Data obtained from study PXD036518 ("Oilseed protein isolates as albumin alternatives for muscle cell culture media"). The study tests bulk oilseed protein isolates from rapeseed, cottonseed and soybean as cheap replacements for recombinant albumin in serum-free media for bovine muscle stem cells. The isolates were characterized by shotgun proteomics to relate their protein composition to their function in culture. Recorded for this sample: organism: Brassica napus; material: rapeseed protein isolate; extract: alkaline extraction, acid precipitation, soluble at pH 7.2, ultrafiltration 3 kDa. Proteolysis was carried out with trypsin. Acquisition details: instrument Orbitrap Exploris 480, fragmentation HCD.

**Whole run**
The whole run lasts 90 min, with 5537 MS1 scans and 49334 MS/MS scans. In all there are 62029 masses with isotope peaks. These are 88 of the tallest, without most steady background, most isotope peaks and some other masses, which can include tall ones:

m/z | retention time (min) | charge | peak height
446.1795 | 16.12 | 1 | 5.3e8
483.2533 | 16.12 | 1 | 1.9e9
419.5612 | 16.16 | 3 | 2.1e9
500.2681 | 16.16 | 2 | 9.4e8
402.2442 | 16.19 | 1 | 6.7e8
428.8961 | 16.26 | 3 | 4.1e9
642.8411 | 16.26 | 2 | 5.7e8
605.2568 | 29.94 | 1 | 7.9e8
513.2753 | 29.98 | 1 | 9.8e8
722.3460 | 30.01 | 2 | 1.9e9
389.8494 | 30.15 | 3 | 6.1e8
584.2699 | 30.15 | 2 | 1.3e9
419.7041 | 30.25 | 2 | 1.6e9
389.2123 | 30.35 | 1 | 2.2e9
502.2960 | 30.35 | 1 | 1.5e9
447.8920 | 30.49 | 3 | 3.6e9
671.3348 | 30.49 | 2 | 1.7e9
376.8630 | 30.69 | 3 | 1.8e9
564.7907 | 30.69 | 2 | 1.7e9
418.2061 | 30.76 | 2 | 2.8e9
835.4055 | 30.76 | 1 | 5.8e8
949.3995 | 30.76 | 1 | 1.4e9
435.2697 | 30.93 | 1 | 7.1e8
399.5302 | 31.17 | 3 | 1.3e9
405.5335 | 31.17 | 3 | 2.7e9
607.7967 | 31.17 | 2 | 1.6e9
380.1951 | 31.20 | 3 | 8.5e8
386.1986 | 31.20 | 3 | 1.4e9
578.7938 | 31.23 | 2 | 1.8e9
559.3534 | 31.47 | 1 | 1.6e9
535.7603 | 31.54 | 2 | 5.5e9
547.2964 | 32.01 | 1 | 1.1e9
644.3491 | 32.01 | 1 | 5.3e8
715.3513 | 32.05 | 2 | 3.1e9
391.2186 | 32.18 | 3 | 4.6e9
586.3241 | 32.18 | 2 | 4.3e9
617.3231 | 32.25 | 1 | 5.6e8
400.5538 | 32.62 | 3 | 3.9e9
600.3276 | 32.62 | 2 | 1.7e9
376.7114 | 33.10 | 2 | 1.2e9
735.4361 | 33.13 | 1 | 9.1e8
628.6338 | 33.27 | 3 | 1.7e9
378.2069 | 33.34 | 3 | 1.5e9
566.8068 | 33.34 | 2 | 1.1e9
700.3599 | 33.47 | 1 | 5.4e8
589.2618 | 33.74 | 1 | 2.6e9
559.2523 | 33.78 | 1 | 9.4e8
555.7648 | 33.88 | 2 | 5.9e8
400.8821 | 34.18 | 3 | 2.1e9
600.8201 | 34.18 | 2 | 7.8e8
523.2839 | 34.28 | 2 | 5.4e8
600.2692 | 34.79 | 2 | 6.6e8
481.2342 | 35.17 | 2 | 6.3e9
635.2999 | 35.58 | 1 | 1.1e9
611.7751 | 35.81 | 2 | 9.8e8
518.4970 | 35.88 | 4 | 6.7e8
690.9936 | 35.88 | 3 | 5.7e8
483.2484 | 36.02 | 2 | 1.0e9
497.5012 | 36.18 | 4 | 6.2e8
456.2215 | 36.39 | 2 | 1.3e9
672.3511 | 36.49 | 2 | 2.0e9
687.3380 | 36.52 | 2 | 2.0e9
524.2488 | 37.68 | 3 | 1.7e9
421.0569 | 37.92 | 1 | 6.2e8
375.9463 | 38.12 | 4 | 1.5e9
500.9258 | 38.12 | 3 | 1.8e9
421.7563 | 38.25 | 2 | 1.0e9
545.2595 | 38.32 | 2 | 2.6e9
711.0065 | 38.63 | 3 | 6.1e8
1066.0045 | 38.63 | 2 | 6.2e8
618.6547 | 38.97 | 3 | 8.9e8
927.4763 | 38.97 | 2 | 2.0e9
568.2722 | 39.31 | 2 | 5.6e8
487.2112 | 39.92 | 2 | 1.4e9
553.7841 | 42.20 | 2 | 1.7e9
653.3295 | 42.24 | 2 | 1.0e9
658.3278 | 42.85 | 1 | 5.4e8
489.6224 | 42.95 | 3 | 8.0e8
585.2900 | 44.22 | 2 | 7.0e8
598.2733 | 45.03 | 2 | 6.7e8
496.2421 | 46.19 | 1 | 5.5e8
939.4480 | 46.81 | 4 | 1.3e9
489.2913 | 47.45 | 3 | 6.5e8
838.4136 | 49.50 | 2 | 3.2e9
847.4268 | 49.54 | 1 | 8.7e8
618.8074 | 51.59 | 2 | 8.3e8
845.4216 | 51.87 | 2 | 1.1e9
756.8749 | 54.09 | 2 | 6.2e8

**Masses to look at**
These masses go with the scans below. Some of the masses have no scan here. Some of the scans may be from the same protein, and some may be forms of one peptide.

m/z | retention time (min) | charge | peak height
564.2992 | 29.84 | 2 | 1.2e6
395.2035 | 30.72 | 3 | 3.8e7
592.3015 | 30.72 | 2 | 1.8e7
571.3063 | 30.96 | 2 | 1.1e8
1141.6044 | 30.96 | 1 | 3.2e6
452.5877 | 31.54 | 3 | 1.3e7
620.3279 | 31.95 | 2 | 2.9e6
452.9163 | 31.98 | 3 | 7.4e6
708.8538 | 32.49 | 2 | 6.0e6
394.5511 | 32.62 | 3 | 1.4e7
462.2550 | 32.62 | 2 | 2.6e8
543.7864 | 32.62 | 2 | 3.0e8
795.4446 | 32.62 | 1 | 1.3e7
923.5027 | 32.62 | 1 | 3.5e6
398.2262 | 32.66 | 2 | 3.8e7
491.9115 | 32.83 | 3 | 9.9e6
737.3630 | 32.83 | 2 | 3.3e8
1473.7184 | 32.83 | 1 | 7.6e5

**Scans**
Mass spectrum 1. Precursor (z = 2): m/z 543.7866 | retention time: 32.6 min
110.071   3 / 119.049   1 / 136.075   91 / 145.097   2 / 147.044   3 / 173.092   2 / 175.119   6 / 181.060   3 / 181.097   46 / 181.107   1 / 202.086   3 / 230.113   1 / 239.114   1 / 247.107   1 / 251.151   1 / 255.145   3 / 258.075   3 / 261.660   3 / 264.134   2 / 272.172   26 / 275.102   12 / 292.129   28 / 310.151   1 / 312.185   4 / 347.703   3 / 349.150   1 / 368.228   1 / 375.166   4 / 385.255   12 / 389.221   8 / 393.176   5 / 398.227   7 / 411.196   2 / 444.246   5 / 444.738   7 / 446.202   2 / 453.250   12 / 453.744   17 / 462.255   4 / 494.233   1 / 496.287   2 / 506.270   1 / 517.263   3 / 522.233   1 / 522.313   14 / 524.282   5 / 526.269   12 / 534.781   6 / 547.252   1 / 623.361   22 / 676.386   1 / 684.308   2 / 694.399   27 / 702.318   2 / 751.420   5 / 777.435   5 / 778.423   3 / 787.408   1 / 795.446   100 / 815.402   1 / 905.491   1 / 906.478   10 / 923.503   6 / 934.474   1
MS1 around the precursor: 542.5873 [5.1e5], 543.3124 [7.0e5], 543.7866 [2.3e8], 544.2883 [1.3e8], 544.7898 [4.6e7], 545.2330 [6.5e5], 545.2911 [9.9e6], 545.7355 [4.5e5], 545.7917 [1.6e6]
Assigned peaks: 175.119 = y1+ +R, 272.172 = y2+ +P, 385.255 = y3+ +L, 522.313 = y4+ +H, 261.660 = y4++, 623.361 = y5+ +T, 312.185 = y5++, 694.399 = y6+ +A, 347.703 = y6++, 795.446 = y7+ +T, 398.227 = y7++, 923.503 = y8+ +Q, 462.255 = y8++, 292.129 = b2+ +YQ, 393.176 = b3+ +T, 702.318 = b6+ +ATH, 815.402 = b7+ +L, 255.145 = y2-NH3+, 368.228 = y3-NH3+, 676.386 = y6-H2O+, 777.435 = y7-H2O+, 778.423 = y7-NH3+, 389.221 = y7-H2O++, 905.491 = y8-H2O+, 906.478 = y8-NH3+, 453.250 = y8-H2O++, 453.744 = y8-NH3++, 275.102 = b2-NH3+, 375.166 = b3-H2O+, 446.202 = b4-H2O+, 547.252 = b5-H2O+, 684.308 = b6-H2O+, 264.134 = a2+, 787.408 = a7+, 534.781 = precursor-H2O++, 145.097 = internal TA-CO, 173.092 = internal TA, 230.113 = internal QT, 239.114 = internal TH, 251.151 = internal HL, 310.151 = internal ATH, 411.196 = internal TATH, 110.071 = imm H, 136.075 = imm Y
Match: YQTATHLPR [99%]

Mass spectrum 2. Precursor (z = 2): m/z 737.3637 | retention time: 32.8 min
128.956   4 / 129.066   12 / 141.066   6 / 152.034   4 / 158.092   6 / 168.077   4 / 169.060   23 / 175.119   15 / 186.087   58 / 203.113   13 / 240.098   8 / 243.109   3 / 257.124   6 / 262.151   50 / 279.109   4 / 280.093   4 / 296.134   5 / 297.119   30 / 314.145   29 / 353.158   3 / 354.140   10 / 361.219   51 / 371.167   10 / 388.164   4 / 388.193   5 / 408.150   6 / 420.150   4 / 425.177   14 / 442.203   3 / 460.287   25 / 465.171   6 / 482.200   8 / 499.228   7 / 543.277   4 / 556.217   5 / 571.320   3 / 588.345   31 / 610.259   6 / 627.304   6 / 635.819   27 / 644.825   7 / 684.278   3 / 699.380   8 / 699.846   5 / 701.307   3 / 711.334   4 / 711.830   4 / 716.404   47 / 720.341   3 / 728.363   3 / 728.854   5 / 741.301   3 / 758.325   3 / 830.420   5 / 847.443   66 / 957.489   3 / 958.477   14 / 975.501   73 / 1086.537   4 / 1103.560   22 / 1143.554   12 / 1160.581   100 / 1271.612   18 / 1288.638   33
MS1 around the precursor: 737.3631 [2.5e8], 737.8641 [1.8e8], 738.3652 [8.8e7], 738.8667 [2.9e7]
Assigned peaks: 175.119 = y1+ +R, 262.151 = y2+ +S, 361.219 = y3+ +V, 460.287 = y4+ +V, 588.345 = y5+ +Q, 716.404 = y6+ +Q, 847.443 = y7+ +M, 975.501 = y8+ +Q, 1103.560 = y9+ +Q, 1160.581 = y10+ +G, 1288.638 = y11+ +Q, 644.825 = y11++, 186.087 = b2+ +GQ, 314.145 = b3+ +Q, 371.167 = b4+ +G, 499.228 = b5+ +Q, 758.325 = b7+ +QM, 571.320 = y5-NH3+, 699.380 = y6-NH3+, 830.420 = y7-NH3+, 957.489 = y8-H2O+, 958.477 = y8-NH3+, 1086.537 = y9-NH3+, 543.277 = y9-H2O++, 1143.554 = y10-NH3+, 1271.612 = y11-NH3+, 635.819 = y11-H2O++, 699.846 = y12-H2O++, 168.077 = b2-H2O+, 169.060 = b2-NH3+, 296.134 = b3-H2O+, 297.119 = b3-NH3+, 353.158 = b4-H2O+, 354.140 = b4-NH3+, 482.200 = b5-NH3+, 610.259 = b6-NH3+, 741.301 = b7-NH3+, 158.092 = a2+, 728.363 = precursor-H2O++, 728.854 = precursor-NH3++, 257.124 = internal QQ, 388.164 = internal QQM, 442.203 = internal QQGQ
Match: GQQGQQMQQVVSR [99%]

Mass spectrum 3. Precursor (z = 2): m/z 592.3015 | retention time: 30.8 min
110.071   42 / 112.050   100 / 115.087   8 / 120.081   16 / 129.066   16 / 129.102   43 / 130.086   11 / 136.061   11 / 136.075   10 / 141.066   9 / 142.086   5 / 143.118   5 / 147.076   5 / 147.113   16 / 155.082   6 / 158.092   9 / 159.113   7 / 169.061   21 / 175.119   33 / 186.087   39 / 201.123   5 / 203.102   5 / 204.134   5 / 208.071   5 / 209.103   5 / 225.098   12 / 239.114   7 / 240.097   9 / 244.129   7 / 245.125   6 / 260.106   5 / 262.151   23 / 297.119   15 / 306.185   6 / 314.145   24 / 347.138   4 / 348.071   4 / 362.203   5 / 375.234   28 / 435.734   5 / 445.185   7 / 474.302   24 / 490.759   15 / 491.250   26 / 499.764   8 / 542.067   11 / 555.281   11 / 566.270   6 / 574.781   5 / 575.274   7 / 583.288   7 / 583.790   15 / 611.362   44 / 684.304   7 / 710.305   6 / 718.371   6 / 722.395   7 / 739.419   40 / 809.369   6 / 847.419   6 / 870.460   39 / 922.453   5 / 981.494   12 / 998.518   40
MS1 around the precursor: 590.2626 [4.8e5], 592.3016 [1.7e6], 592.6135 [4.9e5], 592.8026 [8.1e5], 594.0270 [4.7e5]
Assigned peaks: 175.119 = y1+ +R, 262.151 = y2+ +S, 375.234 = y3+ +I, 474.302 = y4+ +V, 611.362 = y5+ +H, 306.185 = y5++, 739.419 = y6+ +Q, 870.460 = y7+ +M, 435.734 = y7++, 998.518 = y8+ +Q, 499.764 = y8++, 186.087 = b2+ +GQ, 314.145 = b3+ +Q, 445.185 = b4+ +M, 710.305 = b6+ +QH, 809.369 = b7+ +V, 922.453 = b8+ +I, 245.125 = y2-NH3+, 722.395 = y6-NH3+, 981.494 = y8-NH3+, 490.759 = y8-H2O++, 491.250 = y8-NH3++, 555.281 = y9-NH3++, 169.061 = b2-NH3+, 297.119 = b3-NH3+, 347.138 = b6-NH3++, 158.092 = a2+, 583.790 = precursor-NH3++, 201.123 = internal IS, 260.106 = internal QM, 110.071 = imm H
Match: GQQMQHVISR [99%]

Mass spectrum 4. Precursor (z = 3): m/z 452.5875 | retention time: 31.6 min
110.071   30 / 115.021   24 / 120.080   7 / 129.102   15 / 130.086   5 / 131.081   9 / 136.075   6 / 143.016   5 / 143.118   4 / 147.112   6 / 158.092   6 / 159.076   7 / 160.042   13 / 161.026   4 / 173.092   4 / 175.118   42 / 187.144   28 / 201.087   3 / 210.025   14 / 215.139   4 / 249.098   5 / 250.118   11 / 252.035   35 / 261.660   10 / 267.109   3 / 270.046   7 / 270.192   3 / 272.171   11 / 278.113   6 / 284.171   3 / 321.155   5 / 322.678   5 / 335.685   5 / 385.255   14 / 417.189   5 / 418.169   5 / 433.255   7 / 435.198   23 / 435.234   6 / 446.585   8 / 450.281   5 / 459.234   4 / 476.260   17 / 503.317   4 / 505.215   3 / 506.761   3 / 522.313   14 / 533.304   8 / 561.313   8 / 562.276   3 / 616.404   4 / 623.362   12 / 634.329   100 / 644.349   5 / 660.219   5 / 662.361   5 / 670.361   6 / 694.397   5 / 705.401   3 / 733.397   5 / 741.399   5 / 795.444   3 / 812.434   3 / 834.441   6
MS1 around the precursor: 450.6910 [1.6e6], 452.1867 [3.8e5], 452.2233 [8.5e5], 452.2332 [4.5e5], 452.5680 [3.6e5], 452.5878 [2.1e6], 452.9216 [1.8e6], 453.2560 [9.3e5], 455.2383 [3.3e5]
Relative to scan 1, this peptide measures about 269.18 Da heavier. Shared peaks include that scan's y1+, y2+, y3+, y4+, y4++, y5+, y6+ and y7+. Shifted by that mass: that scan's b2+ to 561.313 (b4+ here), b3+ to 662.361 (b5+ here).
Assigned peaks: 175.118 = y1+ +R, 272.171 = y2+ +P, 385.255 = y3+ +L, 522.313 = y4+ +H, 261.660 = y4++, 623.362 = y5+ +T, 694.397 = y6+ +A, 795.444 = y7+ +T, 270.192 = b2+ +RI, 433.255 = b3+ +Y, 561.313 = b4+ +Q, 662.361 = b5+ +T, 733.397 = b6+ +A, 834.441 = b7+ +T, 158.092 = y1-NH3+, 644.349 = b5-H2O+, 322.678 = b5-H2O++, 705.401 = a6+, 446.585 = precursor-H2O+++, 110.071 = imm H, 136.075 = imm Y
Match: RIYQTATHLPR [99%]

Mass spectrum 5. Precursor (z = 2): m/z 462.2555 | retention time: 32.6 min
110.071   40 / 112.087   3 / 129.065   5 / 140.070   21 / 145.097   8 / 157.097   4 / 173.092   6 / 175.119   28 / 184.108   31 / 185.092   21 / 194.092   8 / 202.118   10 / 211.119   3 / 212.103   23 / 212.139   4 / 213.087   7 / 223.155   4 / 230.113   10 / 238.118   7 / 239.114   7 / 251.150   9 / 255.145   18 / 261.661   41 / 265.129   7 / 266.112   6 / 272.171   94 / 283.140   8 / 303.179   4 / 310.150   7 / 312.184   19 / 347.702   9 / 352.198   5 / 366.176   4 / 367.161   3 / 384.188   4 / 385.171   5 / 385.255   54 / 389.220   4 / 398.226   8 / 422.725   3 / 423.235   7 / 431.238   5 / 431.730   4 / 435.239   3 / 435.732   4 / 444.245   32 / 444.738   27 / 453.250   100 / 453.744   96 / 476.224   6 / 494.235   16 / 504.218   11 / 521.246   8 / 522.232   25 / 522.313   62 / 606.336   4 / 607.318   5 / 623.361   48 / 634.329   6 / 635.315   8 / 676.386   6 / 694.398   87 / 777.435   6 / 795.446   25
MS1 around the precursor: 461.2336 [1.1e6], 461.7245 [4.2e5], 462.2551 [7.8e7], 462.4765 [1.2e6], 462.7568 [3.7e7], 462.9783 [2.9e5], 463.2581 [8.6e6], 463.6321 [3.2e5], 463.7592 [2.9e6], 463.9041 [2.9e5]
Against scan 1, this peptide measures about 163.06 Da lighter. The two peak together, so the shorter may have broken off the longer in the ion source. The peaks in common include that scan's y4+, y4++, y5+, y5++, y6+, y6++, y7+ and y7++. Moved by the same mass: scan 1's b3+ to 230.113 (b2+ here).
Assigned peaks: 175.119 = y1+ +R, 272.171 = y2+ +P, 385.255 = y3+ +L, 522.313 = y4+ +H, 261.661 = y4++, 623.361 = y5+ +T, 312.184 = y5++, 694.398 = y6+ +A, 347.702 = y6++, 795.446 = y7+ +T, 398.226 = y7++, 230.113 = b2+ +QT, 255.145 = y2-NH3+, 606.336 = y5-NH3+, 303.179 = y5-H2O++, 676.386 = y6-H2O+, 777.435 = y7-H2O+, 389.220 = y7-H2O++, 212.103 = b2-H2O+, 213.087 = b2-NH3+, 283.140 = b3-H2O+, 384.188 = b4-H2O+, 385.171 = b4-NH3+, 521.246 = b5-H2O+, 522.232 = b5-NH3+, 634.329 = b6-H2O+, 635.315 = b6-NH3+, 202.118 = a2+, 453.250 = precursor-H2O++, 453.744 = precursor-NH3++, 145.097 = internal TA-CO, 173.092 = internal TA, 211.119 = internal TH-CO, 223.155 = internal HL-CO, 239.114 = internal TH, 251.150 = internal HL, 310.150 = internal ATH, 352.198 = internal THL, 423.235 = internal ATHL, 110.071 = imm H, 112.087 = imm R-NH3
Match: QTATHLPR [99%]

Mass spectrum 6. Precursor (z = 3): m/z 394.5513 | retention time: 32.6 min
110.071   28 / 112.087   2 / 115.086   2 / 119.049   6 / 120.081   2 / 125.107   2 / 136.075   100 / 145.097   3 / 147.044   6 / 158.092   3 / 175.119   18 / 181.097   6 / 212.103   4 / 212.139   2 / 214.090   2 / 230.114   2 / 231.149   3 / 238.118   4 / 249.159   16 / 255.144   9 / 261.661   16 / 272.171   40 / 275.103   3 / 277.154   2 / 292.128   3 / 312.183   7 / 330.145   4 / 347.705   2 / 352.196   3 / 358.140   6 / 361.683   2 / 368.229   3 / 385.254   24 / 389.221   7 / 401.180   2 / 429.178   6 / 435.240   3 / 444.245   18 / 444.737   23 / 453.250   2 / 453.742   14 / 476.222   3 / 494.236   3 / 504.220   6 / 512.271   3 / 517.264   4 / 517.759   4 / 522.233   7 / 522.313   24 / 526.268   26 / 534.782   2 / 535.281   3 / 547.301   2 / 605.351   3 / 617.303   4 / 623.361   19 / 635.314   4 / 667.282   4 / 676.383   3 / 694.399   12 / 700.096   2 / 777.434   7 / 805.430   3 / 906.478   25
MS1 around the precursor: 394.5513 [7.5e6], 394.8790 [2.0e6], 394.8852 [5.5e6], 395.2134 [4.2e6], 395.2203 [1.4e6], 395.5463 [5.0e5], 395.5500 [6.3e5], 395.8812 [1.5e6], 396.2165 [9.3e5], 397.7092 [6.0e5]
Compared with scan 1, the neutral mass is about 95.07 Da heavier. The two peak together, so the shorter may have broken off the longer in the ion source. Recurring here: that scan's y2+, y3+, y4+, y4++, y5+, y5++, y6+ and y6++.
Assigned peaks: 175.119 = y1+ +R, 272.171 = y2+ +P, 385.254 = y3+ +L, 522.313 = y4+ +H, 261.661 = y4++, 623.361 = y5+ +T, 312.183 = y5++, 694.399 = y6+ +A, 347.705 = y6++, 777.434 = y7+ +T[Dehydrated], 389.221 = y7++, 453.250 = y8++ +Q, 534.782 = y9++ +Y, 277.154 = b2+ +IY, 158.092 = y1-NH3+, 255.144 = y2-NH3+, 368.229 = y3-NH3+, 605.351 = y5-H2O+, 676.383 = y6-H2O+, 444.245 = y8-H2O++, 444.737 = y8-NH3++, 526.268 = y9-NH3++, 249.159 = a2+, 212.103 = internal QT[Dehydrated], 292.128 = internal YQ, 352.196 = internal THL, 110.071 = imm H, 112.087 = imm R-NH3, 136.075 = imm Y, 535.281 = y9++ iso1
Match: IYQT[Dehydrated]ATHLPR [90%]

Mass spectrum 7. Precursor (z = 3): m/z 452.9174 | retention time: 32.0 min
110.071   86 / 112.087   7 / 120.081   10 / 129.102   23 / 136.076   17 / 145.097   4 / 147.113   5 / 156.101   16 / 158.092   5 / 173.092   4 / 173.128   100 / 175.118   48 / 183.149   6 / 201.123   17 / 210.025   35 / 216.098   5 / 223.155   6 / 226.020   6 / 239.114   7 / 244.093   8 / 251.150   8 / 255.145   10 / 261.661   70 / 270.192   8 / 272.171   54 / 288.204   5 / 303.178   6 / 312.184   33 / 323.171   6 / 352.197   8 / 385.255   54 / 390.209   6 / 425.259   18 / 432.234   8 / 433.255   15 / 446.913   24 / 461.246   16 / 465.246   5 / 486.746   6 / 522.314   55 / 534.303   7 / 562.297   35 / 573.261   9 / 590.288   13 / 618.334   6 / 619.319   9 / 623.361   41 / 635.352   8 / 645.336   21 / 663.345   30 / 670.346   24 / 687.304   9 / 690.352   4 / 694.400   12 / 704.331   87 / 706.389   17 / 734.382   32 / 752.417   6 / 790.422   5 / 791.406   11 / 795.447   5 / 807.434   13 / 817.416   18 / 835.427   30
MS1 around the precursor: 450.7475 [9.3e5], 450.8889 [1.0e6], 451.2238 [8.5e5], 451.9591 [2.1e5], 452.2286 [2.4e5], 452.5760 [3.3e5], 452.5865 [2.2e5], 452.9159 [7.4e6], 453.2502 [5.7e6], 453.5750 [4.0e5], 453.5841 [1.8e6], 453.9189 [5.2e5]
Assigned peaks: 175.118 = y1+ +R, 272.171 = y2+ +P, 385.255 = y3+ +L, 522.314 = y4+ +H, 261.661 = y4++, 623.361 = y5+ +T, 312.184 = y5++, 694.400 = y6+ +A, 795.447 = y7+ +T, 270.192 = b2+ +RI, 433.255 = b3+ +Y, 562.297 = b4+ +E, 663.345 = b5+ +T, 734.382 = b6+ +A, 835.427 = b7+ +T, 486.746 = b8++ +H, 158.092 = y1-NH3+, 255.145 = y2-NH3+, 303.178 = y5-H2O++, 645.336 = b5-H2O+, 323.171 = b5-H2O++, 817.416 = b7-H2O+, 534.303 = a4+, 635.352 = a5+, 706.389 = a6+, 807.434 = a7+, 446.913 = precursor-H2O+++, 145.097 = internal TA-CO, 173.092 = internal TA, 223.155 = internal HL-CO, 239.114 = internal TH, 251.150 = internal HL, 352.197 = internal THL, 110.071 = imm H, 112.087 = imm R-NH3, 136.076 = imm Y
Match: RIYETATHLPR [99%]

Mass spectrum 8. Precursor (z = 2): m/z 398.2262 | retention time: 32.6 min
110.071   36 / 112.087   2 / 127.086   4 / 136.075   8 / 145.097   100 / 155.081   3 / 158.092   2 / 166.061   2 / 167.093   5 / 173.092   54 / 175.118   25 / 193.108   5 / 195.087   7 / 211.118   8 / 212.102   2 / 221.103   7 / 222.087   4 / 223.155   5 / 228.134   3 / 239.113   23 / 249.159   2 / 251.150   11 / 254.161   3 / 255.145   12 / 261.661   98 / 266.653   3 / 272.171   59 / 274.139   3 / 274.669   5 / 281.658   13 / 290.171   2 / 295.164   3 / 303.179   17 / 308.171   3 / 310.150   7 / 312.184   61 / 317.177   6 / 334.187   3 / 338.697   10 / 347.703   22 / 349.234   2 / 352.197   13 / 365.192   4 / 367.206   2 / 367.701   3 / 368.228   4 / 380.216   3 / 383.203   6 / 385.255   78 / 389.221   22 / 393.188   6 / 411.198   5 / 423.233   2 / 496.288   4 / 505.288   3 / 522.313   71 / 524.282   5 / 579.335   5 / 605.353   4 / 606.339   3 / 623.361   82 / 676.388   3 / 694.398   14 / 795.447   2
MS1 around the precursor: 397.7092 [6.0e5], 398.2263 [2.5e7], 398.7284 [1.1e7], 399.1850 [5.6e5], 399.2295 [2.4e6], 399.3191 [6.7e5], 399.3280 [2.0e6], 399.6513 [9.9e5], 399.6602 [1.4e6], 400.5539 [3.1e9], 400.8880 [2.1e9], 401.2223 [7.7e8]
Against scan 5, this peptide measures about 128.06 Da lighter. The peaks in common include that scan's y2+, y3+, y4+, y4++, y5+, y5++, y6+ and y6++.
Assigned peaks: 175.118 = y1+ +R, 272.171 = y2+ +P, 385.255 = y3+ +L, 522.313 = y4+ +H, 261.661 = y4++, 623.361 = y5+ +T, 312.184 = y5++, 694.398 = y6+ +A, 347.703 = y6++, 173.092 = b2+ +TA, 274.139 = b3+ +T, 411.198 = b4+ +H, 524.282 = b5+ +L, 158.092 = y1-NH3+, 254.161 = y2-H2O+, 255.145 = y2-NH3+, 368.228 = y3-NH3+, 505.288 = y4-NH3+, 605.353 = y5-H2O+, 606.339 = y5-NH3+, 303.179 = y5-H2O++, 676.388 = y6-H2O+, 338.697 = y6-H2O++, 155.081 = b2-H2O+, 393.188 = b4-H2O+, 145.097 = a2+, 383.203 = a4+, 496.288 = a5+, 389.221 = precursor-H2O++, 795.447 = precursor+, 211.118 = internal TH-CO, 221.103 = internal TH-H2O, 223.155 = internal HL-CO, 239.113 = internal TH, 251.150 = internal HL, 310.150 = internal ATH, 334.187 = internal THL-H2O, 352.197 = internal THL, 423.233 = internal ATHL, 110.071 = imm H, 112.087 = imm R-NH3
Match: TATHLPR [99%]

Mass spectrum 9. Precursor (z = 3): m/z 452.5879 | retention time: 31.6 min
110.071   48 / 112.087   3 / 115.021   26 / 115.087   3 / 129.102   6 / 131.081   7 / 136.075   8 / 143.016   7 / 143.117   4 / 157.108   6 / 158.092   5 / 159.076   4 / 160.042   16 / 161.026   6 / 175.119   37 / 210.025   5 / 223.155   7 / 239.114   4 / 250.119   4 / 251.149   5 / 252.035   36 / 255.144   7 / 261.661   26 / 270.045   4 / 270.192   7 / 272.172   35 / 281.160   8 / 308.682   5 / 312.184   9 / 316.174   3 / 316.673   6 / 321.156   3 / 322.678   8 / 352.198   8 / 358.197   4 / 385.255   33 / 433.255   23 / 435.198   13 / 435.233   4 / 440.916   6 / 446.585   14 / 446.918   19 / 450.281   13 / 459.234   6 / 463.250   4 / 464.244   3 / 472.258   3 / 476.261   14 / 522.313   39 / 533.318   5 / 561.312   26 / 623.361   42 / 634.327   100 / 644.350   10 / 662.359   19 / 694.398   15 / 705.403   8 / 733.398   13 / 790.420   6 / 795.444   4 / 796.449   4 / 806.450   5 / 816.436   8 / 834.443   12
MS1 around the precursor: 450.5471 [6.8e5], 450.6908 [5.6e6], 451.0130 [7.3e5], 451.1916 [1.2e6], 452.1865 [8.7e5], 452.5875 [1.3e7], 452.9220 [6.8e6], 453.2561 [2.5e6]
The same precursor as scan 4 and at about the same time. Shared peaks include that scan's y1+, y2+, y3+, y4+, y4++, y5+, y6+ and y7+.
Assigned peaks: 175.119 = y1+ +R, 272.172 = y2+ +P, 385.255 = y3+ +L, 522.313 = y4+ +H, 261.661 = y4++, 623.361 = y5+ +T, 312.184 = y5++, 694.398 = y6+ +A, 795.444 = y7+ +T, 270.192 = b2+ +RI, 433.255 = b3+ +Y, 561.312 = b4+ +Q, 281.160 = b4++, 662.359 = b5+ +T, 733.398 = b6+ +A, 834.443 = b7+ +T, 157.108 = y1-H2O+, 158.092 = y1-NH3+, 255.144 = y2-NH3+, 644.350 = b5-H2O+, 322.678 = b5-H2O++, 358.197 = b6-H2O++, 816.436 = b7-H2O+, 533.318 = a4+, 705.403 = a6+, 806.450 = a7+, 446.585 = precursor-H2O+++, 223.155 = internal HL-CO, 239.114 = internal TH, 251.149 = internal HL, 352.198 = internal THL, 110.071 = imm H, 112.087 = imm R-NH3, 136.075 = imm Y, 446.918 = precursor-H2O+++ iso1
Match: RIYQTATHLPR [99%]

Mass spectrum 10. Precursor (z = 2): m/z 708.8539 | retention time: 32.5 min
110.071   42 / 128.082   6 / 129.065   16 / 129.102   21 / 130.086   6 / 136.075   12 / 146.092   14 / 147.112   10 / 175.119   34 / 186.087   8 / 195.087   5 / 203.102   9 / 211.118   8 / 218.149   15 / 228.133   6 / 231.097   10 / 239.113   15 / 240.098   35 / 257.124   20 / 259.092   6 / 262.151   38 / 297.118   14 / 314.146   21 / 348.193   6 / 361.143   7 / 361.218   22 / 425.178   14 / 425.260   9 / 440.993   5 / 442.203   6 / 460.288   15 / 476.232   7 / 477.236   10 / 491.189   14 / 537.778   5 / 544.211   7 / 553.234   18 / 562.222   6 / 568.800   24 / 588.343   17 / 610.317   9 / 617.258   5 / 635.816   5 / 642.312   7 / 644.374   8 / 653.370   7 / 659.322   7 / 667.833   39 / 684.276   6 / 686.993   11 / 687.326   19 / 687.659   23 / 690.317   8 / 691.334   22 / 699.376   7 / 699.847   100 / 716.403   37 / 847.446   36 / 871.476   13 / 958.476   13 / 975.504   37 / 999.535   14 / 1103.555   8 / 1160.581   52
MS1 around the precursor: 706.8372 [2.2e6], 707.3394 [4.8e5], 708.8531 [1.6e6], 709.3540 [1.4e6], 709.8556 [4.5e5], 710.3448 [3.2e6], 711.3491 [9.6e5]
Compared with scan 2, this peptide measures about 57.02 Da lighter. Recurring here: scan 2's y3+, y4+, y5+, y6+, y7+, y8+, y9+ and y10+. Moved by the same mass: that scan's b3+ to 257.124 (b2+ here), b4+ to 314.146 (b3+ here), b5+ to 442.203 (b4+ here).
Assigned peaks: 175.119 = y1+ +R, 262.151 = y2+ +S, 361.218 = y3+ +V, 460.288 = y4+ +V, 588.343 = y5+ +Q, 716.403 = y6+ +Q, 847.446 = y7+ +M, 975.504 = y8+ +Q, 1103.555 = y9+ +Q, 1160.581 = y10+ +G, 257.124 = b2+ +QQ, 314.146 = b3+ +G, 442.203 = b4+ +Q, 699.376 = y6-NH3+, 958.476 = y8-NH3+, 635.816 = y11-H2O++, 239.113 = b2-H2O+, 240.098 = b2-NH3+, 297.118 = b3-NH3+, 425.178 = b4-NH3+, 553.234 = b5-NH3+, 684.276 = b6-NH3+, 699.847 = precursor-H2O++, 186.087 = internal QG, 228.133 = internal QV
Match: QQGQQMQQVVSR [99%]

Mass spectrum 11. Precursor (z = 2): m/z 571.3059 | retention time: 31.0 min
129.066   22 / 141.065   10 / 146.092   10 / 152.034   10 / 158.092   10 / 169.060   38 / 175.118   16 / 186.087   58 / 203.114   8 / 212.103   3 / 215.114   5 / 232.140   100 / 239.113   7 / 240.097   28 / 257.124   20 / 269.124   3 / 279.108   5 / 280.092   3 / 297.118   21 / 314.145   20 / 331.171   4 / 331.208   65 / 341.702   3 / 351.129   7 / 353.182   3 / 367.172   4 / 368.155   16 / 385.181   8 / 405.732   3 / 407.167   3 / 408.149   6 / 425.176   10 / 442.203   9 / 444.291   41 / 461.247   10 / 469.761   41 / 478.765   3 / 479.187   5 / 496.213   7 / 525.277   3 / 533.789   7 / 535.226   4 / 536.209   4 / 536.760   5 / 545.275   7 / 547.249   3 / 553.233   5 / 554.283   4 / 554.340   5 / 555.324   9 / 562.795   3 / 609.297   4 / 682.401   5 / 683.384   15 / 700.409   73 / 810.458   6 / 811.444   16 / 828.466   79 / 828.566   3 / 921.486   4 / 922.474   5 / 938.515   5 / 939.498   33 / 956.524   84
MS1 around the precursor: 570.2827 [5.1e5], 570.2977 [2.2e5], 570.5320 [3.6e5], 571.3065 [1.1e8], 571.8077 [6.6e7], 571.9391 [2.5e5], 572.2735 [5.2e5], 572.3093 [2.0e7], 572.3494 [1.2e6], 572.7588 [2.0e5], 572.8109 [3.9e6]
Assigned peaks: 175.118 = y1+ +R, 232.140 = y2+ +G, 331.208 = y3+ +V, 444.291 = y4+ +I, 700.409 = y6+ +QQ, 828.466 = y7+ +Q, 956.524 = y8+ +Q, 478.765 = y8++, 186.087 = b2+ +GQ, 314.145 = b3+ +Q, 442.203 = b4+ +Q, 215.114 = y2-NH3+, 555.324 = y5-NH3+, 683.384 = y6-NH3+, 811.444 = y7-NH3+, 939.498 = y8-NH3+, 169.060 = b2-NH3+, 297.118 = b3-NH3+, 425.176 = b4-NH3+, 553.233 = b5-NH3+, 158.092 = a2+, 562.795 = precursor-NH3++, 257.124 = internal QQ, 385.181 = internal QQQ
Match: GQQQQQIVGR [99%]

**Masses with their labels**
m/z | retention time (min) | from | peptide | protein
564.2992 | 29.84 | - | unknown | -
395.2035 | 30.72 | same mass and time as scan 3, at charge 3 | GQQMQHVISR | a variant or close relative of NAP1
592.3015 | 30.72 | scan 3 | GQQMQHVISR | a variant or close relative of NAP1
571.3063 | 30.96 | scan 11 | GQQQQQIVGR | a variant or close relative of NAP1
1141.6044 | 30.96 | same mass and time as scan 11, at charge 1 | GQQQQQIVGR | a variant or close relative of NAP1
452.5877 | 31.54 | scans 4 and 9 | RIYQTATHLPR | a variant or close relative of NAP1
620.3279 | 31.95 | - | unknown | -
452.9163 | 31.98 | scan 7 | RIYETATHLPR | a variant or close relative of NAP1
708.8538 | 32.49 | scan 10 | QQGQQMQQVVSR | a variant or close relative of NAP1
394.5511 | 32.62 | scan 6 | IYQT[Dehydrated]ATHLPR | a variant or close relative of NAP1
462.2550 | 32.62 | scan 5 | QTATHLPR | a variant or close relative of NAP1
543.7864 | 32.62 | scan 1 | YQTATHLPR | a variant or close relative of NAP1
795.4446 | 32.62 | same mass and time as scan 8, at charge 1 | TATHLPR | a variant or close relative of NAP1
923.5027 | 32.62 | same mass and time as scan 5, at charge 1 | QTATHLPR | a variant or close relative of NAP1
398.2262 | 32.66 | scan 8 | TATHLPR | a variant or close relative of NAP1
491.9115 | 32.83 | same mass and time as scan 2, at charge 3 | GQQGQQMQQVVSR | a variant or close relative of NAP1
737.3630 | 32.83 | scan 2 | GQQGQQMQQVVSR | a variant or close relative of NAP1
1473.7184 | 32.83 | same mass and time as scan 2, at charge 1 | GQQGQQMQQVVSR | a variant or close relative of NAP1

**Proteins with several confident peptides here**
- Scans 1, 2, 3, 4, 5, 6, 7, 8, 9, 10 and 11: 10 peptides of Napin (NAP1, P17333) or of its close relatives.